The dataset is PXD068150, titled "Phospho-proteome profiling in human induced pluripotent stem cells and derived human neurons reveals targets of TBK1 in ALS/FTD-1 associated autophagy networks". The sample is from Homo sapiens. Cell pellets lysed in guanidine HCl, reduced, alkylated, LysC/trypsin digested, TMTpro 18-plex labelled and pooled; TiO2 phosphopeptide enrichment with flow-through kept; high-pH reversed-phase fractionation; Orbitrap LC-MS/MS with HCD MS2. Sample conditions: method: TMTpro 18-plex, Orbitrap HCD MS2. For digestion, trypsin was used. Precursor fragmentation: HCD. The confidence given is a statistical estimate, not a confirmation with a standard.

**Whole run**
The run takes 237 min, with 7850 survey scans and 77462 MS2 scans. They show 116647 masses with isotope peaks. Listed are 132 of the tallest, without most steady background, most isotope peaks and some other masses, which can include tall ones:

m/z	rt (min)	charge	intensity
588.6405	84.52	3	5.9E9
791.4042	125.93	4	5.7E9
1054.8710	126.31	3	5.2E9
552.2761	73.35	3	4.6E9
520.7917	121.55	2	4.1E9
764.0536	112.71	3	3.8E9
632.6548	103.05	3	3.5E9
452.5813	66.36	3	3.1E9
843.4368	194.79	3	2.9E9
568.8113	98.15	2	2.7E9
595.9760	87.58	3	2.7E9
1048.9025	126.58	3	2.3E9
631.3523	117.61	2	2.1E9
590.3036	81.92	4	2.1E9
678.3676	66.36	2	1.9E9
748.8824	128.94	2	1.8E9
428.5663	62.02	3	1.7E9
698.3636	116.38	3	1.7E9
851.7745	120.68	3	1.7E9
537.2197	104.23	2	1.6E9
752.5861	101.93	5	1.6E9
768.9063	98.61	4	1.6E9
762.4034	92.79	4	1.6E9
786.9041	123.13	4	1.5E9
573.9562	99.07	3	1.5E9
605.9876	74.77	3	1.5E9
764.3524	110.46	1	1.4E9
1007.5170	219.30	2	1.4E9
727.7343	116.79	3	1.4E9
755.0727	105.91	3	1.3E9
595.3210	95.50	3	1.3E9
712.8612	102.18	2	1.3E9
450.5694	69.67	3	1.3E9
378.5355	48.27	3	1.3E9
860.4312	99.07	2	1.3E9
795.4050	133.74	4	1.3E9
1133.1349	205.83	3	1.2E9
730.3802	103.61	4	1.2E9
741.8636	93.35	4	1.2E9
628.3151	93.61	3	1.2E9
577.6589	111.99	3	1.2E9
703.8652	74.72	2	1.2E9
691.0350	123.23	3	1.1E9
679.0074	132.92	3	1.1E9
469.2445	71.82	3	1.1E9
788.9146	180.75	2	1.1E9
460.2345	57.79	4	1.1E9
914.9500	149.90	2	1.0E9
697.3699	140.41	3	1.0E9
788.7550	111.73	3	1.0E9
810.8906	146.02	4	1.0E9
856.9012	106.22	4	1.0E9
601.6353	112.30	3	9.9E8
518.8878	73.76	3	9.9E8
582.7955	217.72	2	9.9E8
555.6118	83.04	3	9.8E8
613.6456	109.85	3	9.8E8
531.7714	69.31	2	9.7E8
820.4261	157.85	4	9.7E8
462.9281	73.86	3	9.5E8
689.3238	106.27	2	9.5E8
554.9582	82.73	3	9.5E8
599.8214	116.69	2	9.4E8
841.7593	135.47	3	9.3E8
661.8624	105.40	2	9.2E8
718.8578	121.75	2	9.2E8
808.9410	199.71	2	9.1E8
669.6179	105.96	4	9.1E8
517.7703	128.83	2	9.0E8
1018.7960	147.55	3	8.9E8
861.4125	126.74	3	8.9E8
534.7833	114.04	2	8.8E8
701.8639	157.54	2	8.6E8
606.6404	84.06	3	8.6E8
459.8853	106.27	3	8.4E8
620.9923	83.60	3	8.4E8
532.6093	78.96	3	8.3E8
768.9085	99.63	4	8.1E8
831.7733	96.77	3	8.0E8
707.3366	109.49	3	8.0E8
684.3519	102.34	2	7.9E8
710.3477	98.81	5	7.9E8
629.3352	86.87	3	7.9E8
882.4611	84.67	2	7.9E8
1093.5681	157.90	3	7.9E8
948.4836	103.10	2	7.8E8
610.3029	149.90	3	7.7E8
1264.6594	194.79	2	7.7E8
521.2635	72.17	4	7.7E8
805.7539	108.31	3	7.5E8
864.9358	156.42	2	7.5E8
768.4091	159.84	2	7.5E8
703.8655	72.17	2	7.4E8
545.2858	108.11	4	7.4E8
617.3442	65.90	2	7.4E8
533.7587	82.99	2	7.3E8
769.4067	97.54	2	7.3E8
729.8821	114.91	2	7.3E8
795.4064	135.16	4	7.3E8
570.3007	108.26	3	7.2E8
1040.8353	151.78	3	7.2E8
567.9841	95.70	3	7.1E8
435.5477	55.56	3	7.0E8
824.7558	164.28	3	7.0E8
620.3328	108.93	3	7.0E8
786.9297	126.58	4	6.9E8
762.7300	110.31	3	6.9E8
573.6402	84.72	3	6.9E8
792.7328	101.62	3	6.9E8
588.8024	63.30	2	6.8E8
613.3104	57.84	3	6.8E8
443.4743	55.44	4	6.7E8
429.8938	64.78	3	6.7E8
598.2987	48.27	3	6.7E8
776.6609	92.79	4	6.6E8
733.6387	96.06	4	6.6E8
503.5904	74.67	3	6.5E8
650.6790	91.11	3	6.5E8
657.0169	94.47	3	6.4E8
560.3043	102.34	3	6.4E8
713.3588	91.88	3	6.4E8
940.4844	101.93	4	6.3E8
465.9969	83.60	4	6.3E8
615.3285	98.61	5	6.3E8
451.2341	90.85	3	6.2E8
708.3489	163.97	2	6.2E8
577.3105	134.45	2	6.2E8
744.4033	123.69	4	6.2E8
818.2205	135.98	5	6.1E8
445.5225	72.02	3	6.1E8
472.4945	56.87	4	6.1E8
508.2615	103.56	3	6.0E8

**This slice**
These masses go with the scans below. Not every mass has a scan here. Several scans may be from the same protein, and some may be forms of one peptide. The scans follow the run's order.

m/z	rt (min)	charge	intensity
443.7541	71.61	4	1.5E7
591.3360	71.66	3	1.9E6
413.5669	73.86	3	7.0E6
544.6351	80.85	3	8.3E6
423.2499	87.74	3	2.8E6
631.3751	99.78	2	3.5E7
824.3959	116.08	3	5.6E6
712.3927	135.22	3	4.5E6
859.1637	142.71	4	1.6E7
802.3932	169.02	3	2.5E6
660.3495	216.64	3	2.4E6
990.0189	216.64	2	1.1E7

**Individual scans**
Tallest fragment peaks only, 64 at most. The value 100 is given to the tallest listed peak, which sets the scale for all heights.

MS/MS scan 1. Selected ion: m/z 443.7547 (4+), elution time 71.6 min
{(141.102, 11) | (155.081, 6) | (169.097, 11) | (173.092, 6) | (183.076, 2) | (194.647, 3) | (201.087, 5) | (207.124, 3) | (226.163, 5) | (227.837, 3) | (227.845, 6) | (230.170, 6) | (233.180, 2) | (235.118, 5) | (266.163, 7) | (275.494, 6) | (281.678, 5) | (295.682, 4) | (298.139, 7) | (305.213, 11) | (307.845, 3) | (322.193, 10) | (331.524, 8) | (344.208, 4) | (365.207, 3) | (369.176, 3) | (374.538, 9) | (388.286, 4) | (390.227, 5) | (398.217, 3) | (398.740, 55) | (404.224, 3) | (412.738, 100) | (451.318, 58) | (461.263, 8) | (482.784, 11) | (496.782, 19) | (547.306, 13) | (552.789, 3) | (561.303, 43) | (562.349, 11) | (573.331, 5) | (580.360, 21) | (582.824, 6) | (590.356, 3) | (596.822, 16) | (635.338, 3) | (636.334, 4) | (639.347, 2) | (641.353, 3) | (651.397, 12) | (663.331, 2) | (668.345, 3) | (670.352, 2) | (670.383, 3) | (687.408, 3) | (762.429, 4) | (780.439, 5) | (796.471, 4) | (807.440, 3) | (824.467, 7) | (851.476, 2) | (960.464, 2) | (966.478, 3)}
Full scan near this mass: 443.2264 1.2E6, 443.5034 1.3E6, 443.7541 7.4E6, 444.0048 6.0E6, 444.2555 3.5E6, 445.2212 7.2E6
Leading candidate: [TMTpro]-REPHPAEAEK[TMTpro], confident
Source protein: Myelin expression factor 2 (MYEF2, Q9P2K5)
Marked peaks:
internal-PA-CO 141.10
internal-PA 169.10
internal-AE-CO 173.09
internal-AE-H2O 183.08
internal-AE 201.09
internal-PH-CO 207.12
y1++ 226.16
internal-PH 235.12
b4+++ 275.49
y2-H2O++ 281.68
b2++ 295.68
internal-PAE 298.14
cleaved tag 305.21
b5+++ 307.85
b6+++ 331.52
b3++ 344.21
internal-PAEA 369.18
b7+++ 374.54
b8+++ 398.22
b4-NH3++ 404.22
b4++ 412.74
y1 451.32
b5++ 461.26
b6++ 496.78
b7-NH3++ 552.79
b7++ 561.30
y2-H2O 562.35
b2-NH3 573.33
y2 580.36
y8-H2O++ 582.82
b2 590.36
b8++ 596.82
y3 651.40
b3-NH3 670.38
b3 687.41
y4-H2O 762.43
y4 780.44
a4 796.47
b4-NH3 807.44
b4 824.47
y5 851.48

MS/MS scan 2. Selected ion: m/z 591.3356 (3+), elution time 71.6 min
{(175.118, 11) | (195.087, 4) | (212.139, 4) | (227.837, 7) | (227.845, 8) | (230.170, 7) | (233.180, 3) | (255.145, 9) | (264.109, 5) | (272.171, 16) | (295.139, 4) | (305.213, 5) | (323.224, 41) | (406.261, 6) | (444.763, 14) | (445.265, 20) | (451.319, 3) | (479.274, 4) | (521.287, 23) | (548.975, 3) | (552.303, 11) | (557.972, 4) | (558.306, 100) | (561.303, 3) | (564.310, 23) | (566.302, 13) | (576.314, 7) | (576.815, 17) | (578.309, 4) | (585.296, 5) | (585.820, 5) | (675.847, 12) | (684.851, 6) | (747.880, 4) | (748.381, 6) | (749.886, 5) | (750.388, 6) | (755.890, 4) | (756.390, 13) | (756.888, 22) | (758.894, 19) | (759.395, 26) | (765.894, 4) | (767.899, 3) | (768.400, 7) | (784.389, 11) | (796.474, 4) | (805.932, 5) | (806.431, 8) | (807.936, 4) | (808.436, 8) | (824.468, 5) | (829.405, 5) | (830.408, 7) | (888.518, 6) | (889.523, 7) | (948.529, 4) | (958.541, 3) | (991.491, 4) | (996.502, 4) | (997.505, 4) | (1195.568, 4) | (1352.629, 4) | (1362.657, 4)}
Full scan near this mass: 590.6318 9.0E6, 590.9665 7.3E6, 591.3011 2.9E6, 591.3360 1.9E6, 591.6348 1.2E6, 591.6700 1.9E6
Same neutral mass as scan 1, at another charge and at about the same time. The peaks in common include scan 1's b4, b7++ and y1.
Leading candidate: [TMTpro]-REPHPAEAEK[TMTpro], probable
Source protein: Myelin expression factor 2 (MYEF2, Q9P2K5)
Marked peaks:
cleaved tag 305.21
y1 451.32
b7-H2O++ 552.30
b7++ 561.30
a4 796.47
b4 824.47
y6 948.53

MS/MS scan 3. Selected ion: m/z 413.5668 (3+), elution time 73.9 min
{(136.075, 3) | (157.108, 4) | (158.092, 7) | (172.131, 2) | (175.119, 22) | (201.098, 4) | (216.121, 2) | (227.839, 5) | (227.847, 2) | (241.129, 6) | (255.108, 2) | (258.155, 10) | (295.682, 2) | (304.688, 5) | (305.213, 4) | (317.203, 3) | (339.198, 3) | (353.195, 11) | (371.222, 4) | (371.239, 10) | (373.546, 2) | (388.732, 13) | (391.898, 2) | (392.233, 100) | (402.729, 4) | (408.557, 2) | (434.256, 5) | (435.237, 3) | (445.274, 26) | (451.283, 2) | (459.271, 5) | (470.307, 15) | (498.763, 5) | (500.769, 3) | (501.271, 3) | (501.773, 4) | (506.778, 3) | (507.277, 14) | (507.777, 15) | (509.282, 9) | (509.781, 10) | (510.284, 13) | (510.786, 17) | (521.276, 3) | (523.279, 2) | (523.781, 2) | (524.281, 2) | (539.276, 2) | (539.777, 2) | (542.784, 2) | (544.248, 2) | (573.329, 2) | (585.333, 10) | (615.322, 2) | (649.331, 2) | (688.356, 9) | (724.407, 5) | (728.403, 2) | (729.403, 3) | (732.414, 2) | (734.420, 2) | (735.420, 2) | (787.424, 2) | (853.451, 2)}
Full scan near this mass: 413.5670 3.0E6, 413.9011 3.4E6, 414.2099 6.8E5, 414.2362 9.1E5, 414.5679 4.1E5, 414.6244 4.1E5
Leading candidate: [TMTpro]-ERDVIM[Oxidation]R, confident
Source protein: Eukaryotic initiation factor 4A-I (EIF4A1, P60842) (or a close relative)
Marked peaks:
y1-H2O 157.11
y1-NH3 158.09
y1 175.12
y2-CH4SO 258.16
b2++ 295.68
cleaved tag 305.21
b3++ 353.20
y3-CH4SO 371.24
precursor-CH4SO+++ 392.23
b4++ 402.73
b1 434.26
y3 435.24
b5++ 459.27
y4-CH4SO 470.31
b6-H2O++ 523.78
b6-NH3++ 524.28
b2-NH3 573.33
y5-CH4SO 585.33
y5 649.33
b3-NH3 688.36
b4-NH3 787.42

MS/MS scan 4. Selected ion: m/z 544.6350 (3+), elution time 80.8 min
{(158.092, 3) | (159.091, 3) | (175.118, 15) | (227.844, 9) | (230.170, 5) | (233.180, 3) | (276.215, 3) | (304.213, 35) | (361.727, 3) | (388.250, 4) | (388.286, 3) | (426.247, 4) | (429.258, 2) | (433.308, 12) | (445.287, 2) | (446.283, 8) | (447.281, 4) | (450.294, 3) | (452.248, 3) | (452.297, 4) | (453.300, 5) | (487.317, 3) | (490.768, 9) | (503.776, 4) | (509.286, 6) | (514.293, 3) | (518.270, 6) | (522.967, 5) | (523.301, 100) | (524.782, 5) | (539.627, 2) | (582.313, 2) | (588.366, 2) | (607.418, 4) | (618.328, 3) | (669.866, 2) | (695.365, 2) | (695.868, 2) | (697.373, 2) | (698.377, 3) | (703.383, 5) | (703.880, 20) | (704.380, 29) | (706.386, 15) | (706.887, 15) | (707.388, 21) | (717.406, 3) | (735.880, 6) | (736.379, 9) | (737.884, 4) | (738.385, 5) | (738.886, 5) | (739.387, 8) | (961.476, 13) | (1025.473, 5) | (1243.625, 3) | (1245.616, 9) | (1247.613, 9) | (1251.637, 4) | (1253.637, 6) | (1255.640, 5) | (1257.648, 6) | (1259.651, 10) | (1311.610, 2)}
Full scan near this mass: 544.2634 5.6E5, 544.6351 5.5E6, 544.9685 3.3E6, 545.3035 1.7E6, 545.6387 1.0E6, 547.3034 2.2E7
Leading candidate: [TMTpro]-M[Oxidation]VTEEDK[TMTpro]R, confident
Source protein: Eukaryotic initiation factor 4A-I (EIF4A1, P60842)
Marked peaks:
y1-NH3 158.09
y1 175.12
y2++ 304.21
y3++ 361.73
y4++ 426.25
b1 452.25
b2-CH4SO 487.32
y5++ 490.77
precursor-CH4SO+++ 523.30
y7-NH3++ 582.31
b3-CH4SO 588.37
y2 607.42
b4-CH4SO 717.41
b6-CH4SO 961.48
b6 1025.47

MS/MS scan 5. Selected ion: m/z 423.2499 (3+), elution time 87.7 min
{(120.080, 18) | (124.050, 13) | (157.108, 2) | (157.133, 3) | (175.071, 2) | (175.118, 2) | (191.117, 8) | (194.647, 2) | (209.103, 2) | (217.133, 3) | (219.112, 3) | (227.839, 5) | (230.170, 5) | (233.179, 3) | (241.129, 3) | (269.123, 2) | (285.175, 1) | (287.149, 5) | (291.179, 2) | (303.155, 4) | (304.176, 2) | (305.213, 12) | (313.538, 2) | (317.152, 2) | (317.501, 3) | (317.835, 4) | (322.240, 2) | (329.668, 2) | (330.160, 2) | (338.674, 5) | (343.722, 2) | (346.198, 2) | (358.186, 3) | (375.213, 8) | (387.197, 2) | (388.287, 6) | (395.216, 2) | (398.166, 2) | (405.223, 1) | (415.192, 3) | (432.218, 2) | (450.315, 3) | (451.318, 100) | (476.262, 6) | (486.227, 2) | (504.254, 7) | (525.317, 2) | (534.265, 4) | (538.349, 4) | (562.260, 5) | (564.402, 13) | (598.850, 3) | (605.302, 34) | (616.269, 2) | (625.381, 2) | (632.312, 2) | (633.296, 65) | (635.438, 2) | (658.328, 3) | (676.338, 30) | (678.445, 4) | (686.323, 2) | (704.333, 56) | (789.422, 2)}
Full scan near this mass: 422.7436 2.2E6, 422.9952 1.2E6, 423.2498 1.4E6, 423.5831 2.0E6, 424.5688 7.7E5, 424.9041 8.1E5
Leading candidate: AFREEAIK[TMTpro], confident
Source protein: X-ray repair cross-complementing protein 5 (XRCC5, P13010)
Marked peaks:
imm F 120.08
a2 191.12
b2 219.11
internal-FR 304.18
cleaved tag 305.21
b5++ 317.15
b3-NH3 358.19
b3 375.21
internal-REE 415.19
y1 451.32
a4 476.26
internal-REEA 486.23
b4 504.25
y6++ 525.32
internal-FREE 562.26
y2 564.40
y7++ 598.85
a5 605.30
b5-NH3 616.27
b5 633.30
y3 635.44
a6 676.34
b6-H2O 686.32
b6 704.33

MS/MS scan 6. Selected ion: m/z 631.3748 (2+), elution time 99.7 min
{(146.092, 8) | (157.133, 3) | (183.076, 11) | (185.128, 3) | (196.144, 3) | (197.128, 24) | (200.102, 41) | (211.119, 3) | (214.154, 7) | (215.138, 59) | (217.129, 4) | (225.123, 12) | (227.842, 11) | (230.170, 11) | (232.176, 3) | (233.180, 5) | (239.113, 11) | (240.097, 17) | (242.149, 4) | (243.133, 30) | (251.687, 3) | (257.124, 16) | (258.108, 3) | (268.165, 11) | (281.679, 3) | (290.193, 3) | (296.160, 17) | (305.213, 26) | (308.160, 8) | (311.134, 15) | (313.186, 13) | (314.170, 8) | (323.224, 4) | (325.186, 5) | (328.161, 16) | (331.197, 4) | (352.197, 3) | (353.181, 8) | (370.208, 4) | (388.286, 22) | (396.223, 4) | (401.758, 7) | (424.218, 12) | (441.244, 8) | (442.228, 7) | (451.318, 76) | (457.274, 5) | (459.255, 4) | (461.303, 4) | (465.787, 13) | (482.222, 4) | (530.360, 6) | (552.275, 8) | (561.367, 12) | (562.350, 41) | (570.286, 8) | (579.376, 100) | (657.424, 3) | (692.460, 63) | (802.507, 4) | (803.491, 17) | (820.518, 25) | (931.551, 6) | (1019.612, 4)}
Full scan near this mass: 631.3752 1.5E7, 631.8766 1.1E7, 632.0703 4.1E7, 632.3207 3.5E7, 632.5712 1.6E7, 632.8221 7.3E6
Leading candidate: ELAQQIQK[TMTpro], confident
Source protein: Eukaryotic initiation factor 4A-I (EIF4A1, P60842) (or a close relative)
Marked peaks:
internal-LA-CO 157.13
internal-LA 185.13
internal-AQ 200.10
internal-QI-CO 214.15
a2 215.14
b2-H2O 225.12
internal-QI 242.15
b2 243.13
internal-QQ 257.12
b3-H2O 296.16
cleaved tag 305.21
internal-LAQ 313.19
b3 314.17
internal-AQQ 328.16
internal-QQI 370.21
b4-H2O 424.22
internal-LAQQ 441.24
b4 442.23
y1 451.32
b5-H2O 552.28
y2-H2O 561.37
y2-NH3 562.35
b5 570.29
y2 579.38
y3 692.46
y4-H2O 802.51
y4-NH3 803.49
y4 820.52
y5-NH3 931.55
y6 1019.61

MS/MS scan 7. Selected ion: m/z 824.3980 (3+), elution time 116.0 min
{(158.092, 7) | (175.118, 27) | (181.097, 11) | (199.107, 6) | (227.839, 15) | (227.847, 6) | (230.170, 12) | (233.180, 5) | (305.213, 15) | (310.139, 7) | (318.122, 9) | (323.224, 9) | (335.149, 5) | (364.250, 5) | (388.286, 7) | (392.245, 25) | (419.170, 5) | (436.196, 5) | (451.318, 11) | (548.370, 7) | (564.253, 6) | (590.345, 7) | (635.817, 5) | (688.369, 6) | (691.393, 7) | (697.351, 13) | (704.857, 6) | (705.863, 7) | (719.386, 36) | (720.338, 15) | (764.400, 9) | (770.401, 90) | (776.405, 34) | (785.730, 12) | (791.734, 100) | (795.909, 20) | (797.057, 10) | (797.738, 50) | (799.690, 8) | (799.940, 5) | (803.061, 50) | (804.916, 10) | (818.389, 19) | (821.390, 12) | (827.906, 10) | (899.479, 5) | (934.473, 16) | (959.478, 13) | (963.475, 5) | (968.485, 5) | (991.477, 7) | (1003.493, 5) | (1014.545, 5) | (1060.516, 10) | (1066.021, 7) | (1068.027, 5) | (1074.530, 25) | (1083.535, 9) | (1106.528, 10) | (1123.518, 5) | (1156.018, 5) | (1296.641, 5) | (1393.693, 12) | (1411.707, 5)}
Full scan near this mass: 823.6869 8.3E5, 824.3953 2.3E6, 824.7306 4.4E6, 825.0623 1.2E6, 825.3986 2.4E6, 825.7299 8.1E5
Leading candidate: [TMTpro]-SPTEPM[Oxidation]PPRGS[Phospho]LTGVQTC[Carbamidomethyl]R, confident
Source protein: Endosialin (CD248, Q9HCU0)
Marked peaks:
y1-NH3 158.09
y1 175.12
cleaved tag 305.21
y2-NH3 318.12
y2 335.15
a1 364.25
b1 392.25
y3-NH3 419.17
y3 436.20
y4 564.25
b3 590.35
a4 691.39
y13-H3PO4++ 705.86
b4 719.39
y6 720.34
precursor-H3PO4+++ 791.73
precursor-CH4SO+++ 803.06
precursor-H2O+++ 818.39
y7 821.39
y15-H3PO4++ 827.91
b6-CH4SO 899.48
y8 934.47
b6 963.48
y18-H3PO4++ 991.48
y9-H3PO4 1003.49

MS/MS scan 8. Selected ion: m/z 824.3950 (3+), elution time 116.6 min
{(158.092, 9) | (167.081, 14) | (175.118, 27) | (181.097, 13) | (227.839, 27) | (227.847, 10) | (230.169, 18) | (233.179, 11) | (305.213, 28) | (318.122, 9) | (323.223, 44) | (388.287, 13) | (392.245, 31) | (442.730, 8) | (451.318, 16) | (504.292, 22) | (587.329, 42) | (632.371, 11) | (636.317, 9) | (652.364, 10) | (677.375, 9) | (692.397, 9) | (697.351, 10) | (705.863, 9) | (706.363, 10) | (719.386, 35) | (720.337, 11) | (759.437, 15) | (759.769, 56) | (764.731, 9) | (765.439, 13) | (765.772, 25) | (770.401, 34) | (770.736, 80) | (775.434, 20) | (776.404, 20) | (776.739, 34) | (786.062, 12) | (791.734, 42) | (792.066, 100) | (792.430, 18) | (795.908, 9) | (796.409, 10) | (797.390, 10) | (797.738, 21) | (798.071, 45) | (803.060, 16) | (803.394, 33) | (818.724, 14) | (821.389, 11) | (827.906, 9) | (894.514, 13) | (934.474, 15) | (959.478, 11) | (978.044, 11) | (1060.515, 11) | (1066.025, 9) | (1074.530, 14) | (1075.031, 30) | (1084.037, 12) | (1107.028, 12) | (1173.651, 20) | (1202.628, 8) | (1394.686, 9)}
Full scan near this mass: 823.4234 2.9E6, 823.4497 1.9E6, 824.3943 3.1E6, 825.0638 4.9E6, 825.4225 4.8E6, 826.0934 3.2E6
The same precursor as scan 7. Recurring here: that scan's b1, b4, y1, y6, y7 and y8.
Leading candidate: [TMTpro]-SPTEPM[Oxidation]PPRGS[Phospho]LTGVQTC[Carbamidomethyl]R, probable
Source protein: Endosialin (CD248, Q9HCU0)
Marked peaks:
y1-NH3 158.09
y1 175.12
cleaved tag 305.21
y2-NH3 318.12
b1 392.25
y13-H3PO4++ 705.86
y13-H3PO4++ iso1 706.36
b4 719.39
y6 720.34
precursor-H3PO4+++ 791.73
precursor-H3PO4+++ iso1 792.07
precursor-CH4SO+++ 803.06
precursor-CH4SO+++ iso1 803.39
precursor-NH3+++ 818.72
y7 821.39
y15-H3PO4++ 827.91
y8 934.47

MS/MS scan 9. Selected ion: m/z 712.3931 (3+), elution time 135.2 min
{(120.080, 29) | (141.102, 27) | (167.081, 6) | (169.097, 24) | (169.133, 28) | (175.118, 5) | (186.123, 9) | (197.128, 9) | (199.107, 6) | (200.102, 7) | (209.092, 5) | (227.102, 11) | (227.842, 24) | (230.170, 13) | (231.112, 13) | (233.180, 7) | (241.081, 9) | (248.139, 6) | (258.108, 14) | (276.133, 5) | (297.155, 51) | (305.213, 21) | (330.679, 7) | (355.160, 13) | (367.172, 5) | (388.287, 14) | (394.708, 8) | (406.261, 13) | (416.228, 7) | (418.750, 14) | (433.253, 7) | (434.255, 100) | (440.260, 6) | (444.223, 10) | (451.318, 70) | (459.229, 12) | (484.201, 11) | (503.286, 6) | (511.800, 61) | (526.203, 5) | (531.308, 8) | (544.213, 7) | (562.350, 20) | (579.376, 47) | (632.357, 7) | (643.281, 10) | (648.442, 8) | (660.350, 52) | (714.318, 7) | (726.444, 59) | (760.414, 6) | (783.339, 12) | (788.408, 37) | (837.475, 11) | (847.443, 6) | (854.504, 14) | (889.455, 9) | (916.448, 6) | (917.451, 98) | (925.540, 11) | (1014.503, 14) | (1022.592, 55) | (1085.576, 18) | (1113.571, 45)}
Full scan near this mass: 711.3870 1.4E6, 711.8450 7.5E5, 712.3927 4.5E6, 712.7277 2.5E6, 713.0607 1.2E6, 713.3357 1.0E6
Leading candidate: [TMTpro]-EPEQEPVPAQFQK[TMTpro], confident
Source protein: Zinc finger protein 512 (ZNF512, Q96ME7)
Marked peaks:
imm F 120.08
internal-PA-CO 141.10
internal-PA 169.10
internal-PV-CO 169.13
internal-PV 197.13
internal-PE-CO 199.11
internal-AQ 200.10
internal-PE-H2O 209.09
internal-PE 227.10
internal-QF-CO 248.14
internal-EQ 258.11
internal-QF 276.13
internal-PAQ 297.16
cleaved tag 305.21
internal-PEQ 355.16
a1 406.26
b1 434.26
internal-PAQF 444.22
y1 451.32
internal-PEQE 484.20
y6-NH3++ 503.29
y6++ 511.80
b2 531.31
y2-NH3 562.35
y2 579.38
a3 632.36
b3 660.35
y3 726.44
a4 760.41
b4 788.41
y4-NH3 837.48
y4 854.50
a5 889.46
b5 917.45
y5 925.54
b6 1014.50
y6 1022.59
a7 1085.58
b7 1113.57

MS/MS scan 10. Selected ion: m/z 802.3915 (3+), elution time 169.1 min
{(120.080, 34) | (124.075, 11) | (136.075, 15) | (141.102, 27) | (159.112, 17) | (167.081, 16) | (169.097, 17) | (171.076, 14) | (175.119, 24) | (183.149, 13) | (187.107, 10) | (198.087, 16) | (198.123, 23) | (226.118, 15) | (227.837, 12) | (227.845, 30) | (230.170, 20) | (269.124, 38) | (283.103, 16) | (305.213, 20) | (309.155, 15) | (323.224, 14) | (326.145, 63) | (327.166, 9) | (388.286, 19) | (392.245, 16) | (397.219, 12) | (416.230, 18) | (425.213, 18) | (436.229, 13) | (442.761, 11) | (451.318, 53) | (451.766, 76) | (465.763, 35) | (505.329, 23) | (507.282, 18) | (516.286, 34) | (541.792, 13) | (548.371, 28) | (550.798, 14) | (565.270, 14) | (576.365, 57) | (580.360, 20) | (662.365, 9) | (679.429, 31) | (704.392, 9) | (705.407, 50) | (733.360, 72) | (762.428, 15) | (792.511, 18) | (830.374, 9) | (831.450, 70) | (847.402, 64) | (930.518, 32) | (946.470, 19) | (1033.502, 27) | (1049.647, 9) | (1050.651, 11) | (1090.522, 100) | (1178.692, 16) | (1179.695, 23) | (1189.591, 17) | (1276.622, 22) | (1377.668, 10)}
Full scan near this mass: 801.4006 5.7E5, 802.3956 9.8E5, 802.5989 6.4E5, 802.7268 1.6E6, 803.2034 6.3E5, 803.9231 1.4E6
Leading candidate: [TMTpro]-SLAEGS[Phospho]VTSVGSVNPAENFR, confident
Source protein: X-ray repair cross-complementing protein 5 (XRCC5, P13010)
Marked peaks:
imm F 120.08
internal-PA-CO 141.10
internal-SV-CO 159.11
internal-PA 169.10
y1 175.12
internal-SV 187.11
cleaved tag 305.21
b1 392.25
y3 436.23
b2 505.33
a3 548.37
y4 565.27
b3 576.37
b4 705.41
y6 733.36
b5 762.43
y7-NH3 830.37
b6-H3PO4 831.45
y7 847.40
b7-H3PO4 930.52
y8 946.47
y9 1033.50
y10 1090.52
y11 1189.59
y12 1276.62
y13 1377.67

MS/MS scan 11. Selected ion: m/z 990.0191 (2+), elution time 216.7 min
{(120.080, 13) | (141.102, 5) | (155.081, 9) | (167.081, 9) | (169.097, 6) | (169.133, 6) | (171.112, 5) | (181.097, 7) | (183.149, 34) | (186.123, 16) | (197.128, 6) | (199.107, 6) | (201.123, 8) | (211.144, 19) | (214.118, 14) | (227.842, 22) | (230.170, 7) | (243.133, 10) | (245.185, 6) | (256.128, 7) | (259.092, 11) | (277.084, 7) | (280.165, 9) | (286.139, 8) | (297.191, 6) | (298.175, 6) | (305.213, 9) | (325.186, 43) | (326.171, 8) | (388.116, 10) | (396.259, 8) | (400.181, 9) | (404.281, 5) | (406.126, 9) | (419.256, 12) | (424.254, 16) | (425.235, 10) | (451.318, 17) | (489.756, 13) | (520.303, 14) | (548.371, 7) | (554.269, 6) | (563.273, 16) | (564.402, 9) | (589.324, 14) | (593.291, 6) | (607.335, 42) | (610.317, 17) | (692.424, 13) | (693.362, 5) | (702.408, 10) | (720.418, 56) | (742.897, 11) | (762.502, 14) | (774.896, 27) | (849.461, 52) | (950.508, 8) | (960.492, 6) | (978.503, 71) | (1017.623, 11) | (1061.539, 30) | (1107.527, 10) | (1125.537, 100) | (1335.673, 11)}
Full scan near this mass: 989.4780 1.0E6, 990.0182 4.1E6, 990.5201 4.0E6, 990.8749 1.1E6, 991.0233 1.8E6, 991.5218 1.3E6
Leading candidate: [TMTpro]-NTSIEEM[Oxidation]PLNVADLI, confident
Source protein: Eukaryotic initiation factor 4A-I (EIF4A1, P60842)
Marked peaks:
internal-VA 171.11
internal-PL-CO 183.15
internal-NV-CO 186.12
internal-SI 201.12
internal-PL 211.14
internal-NV 214.12
internal-IE 243.13
y2 245.19
internal-EE 259.09
internal-EM[Oxidation] 277.08
internal-VAD 286.14
cleaved tag 305.21
internal-PLN 325.19
internal-EEM[Oxidation]-H2O 388.12
internal-NVAD 400.18
internal-EEM[Oxidation] 406.13
b1 419.26
internal-PLNV 424.25
b2 520.30
b3-H2O 589.32
b3 607.34
internal-PLNVAD 610.32
a4 692.42
b4-H2O 702.41
b4 720.42
b5 849.46
a6 950.51
b6-H2O 960.49
b6 978.50
b7-CH4SO 1061.54
b7-H2O 1107.53
b7 1125.54
b9 1335.67

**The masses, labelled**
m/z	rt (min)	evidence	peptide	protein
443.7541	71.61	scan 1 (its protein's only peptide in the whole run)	[TMTpro]-REPHPAEAEK[TMTpro]	MYEF2 (rests on one peptide)
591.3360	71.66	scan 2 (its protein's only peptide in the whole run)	[TMTpro]-REPHPAEAEK[TMTpro]	MYEF2 (rests on one peptide)
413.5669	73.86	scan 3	[TMTpro]-ERDVIM[Oxidation]R	EIF4A1 (or a close relative)
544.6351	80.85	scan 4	[TMTpro]-M[Oxidation]VTEEDK[TMTpro]R	EIF4A1
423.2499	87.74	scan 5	AFREEAIK[TMTpro]	XRCC5
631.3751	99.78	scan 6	ELAQQIQK[TMTpro]	EIF4A1 (or a close relative)
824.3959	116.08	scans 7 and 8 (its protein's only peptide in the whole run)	[TMTpro]-SPTEPM[Oxidation]PPRGS[Phospho]LTGVQTC[Carbamidomethyl]R	CD248 (rests on one peptide)
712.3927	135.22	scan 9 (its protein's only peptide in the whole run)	[TMTpro]-EPEQEPVPAQFQK[TMTpro]	ZNF512 (rests on one peptide)
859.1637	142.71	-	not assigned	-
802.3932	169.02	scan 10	[TMTpro]-SLAEGS[Phospho]VTSVGSVNPAENFR	XRCC5
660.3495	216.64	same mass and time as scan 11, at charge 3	[TMTpro]-NTSIEEM[Oxidation]PLNVADLI	EIF4A1
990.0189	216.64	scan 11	[TMTpro]-NTSIEEM[Oxidation]PLNVADLI	EIF4A1

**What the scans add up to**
- Scans 3, 4, 6 and 11: 4 peptides of Eukaryotic initiation factor 4A-I (EIF4A1, P60842). These scans cover residues 111-118, 310-316, 375-382 and 392-406 of its 406 residues. 2 of the peptides could also come from a close relative.
- Scans 5 and 10: 2 peptides of X-ray repair cross-complementing protein 5 (XRCC5, P13010). These scans cover residues 580-599 and 641-648 of its 732 residues.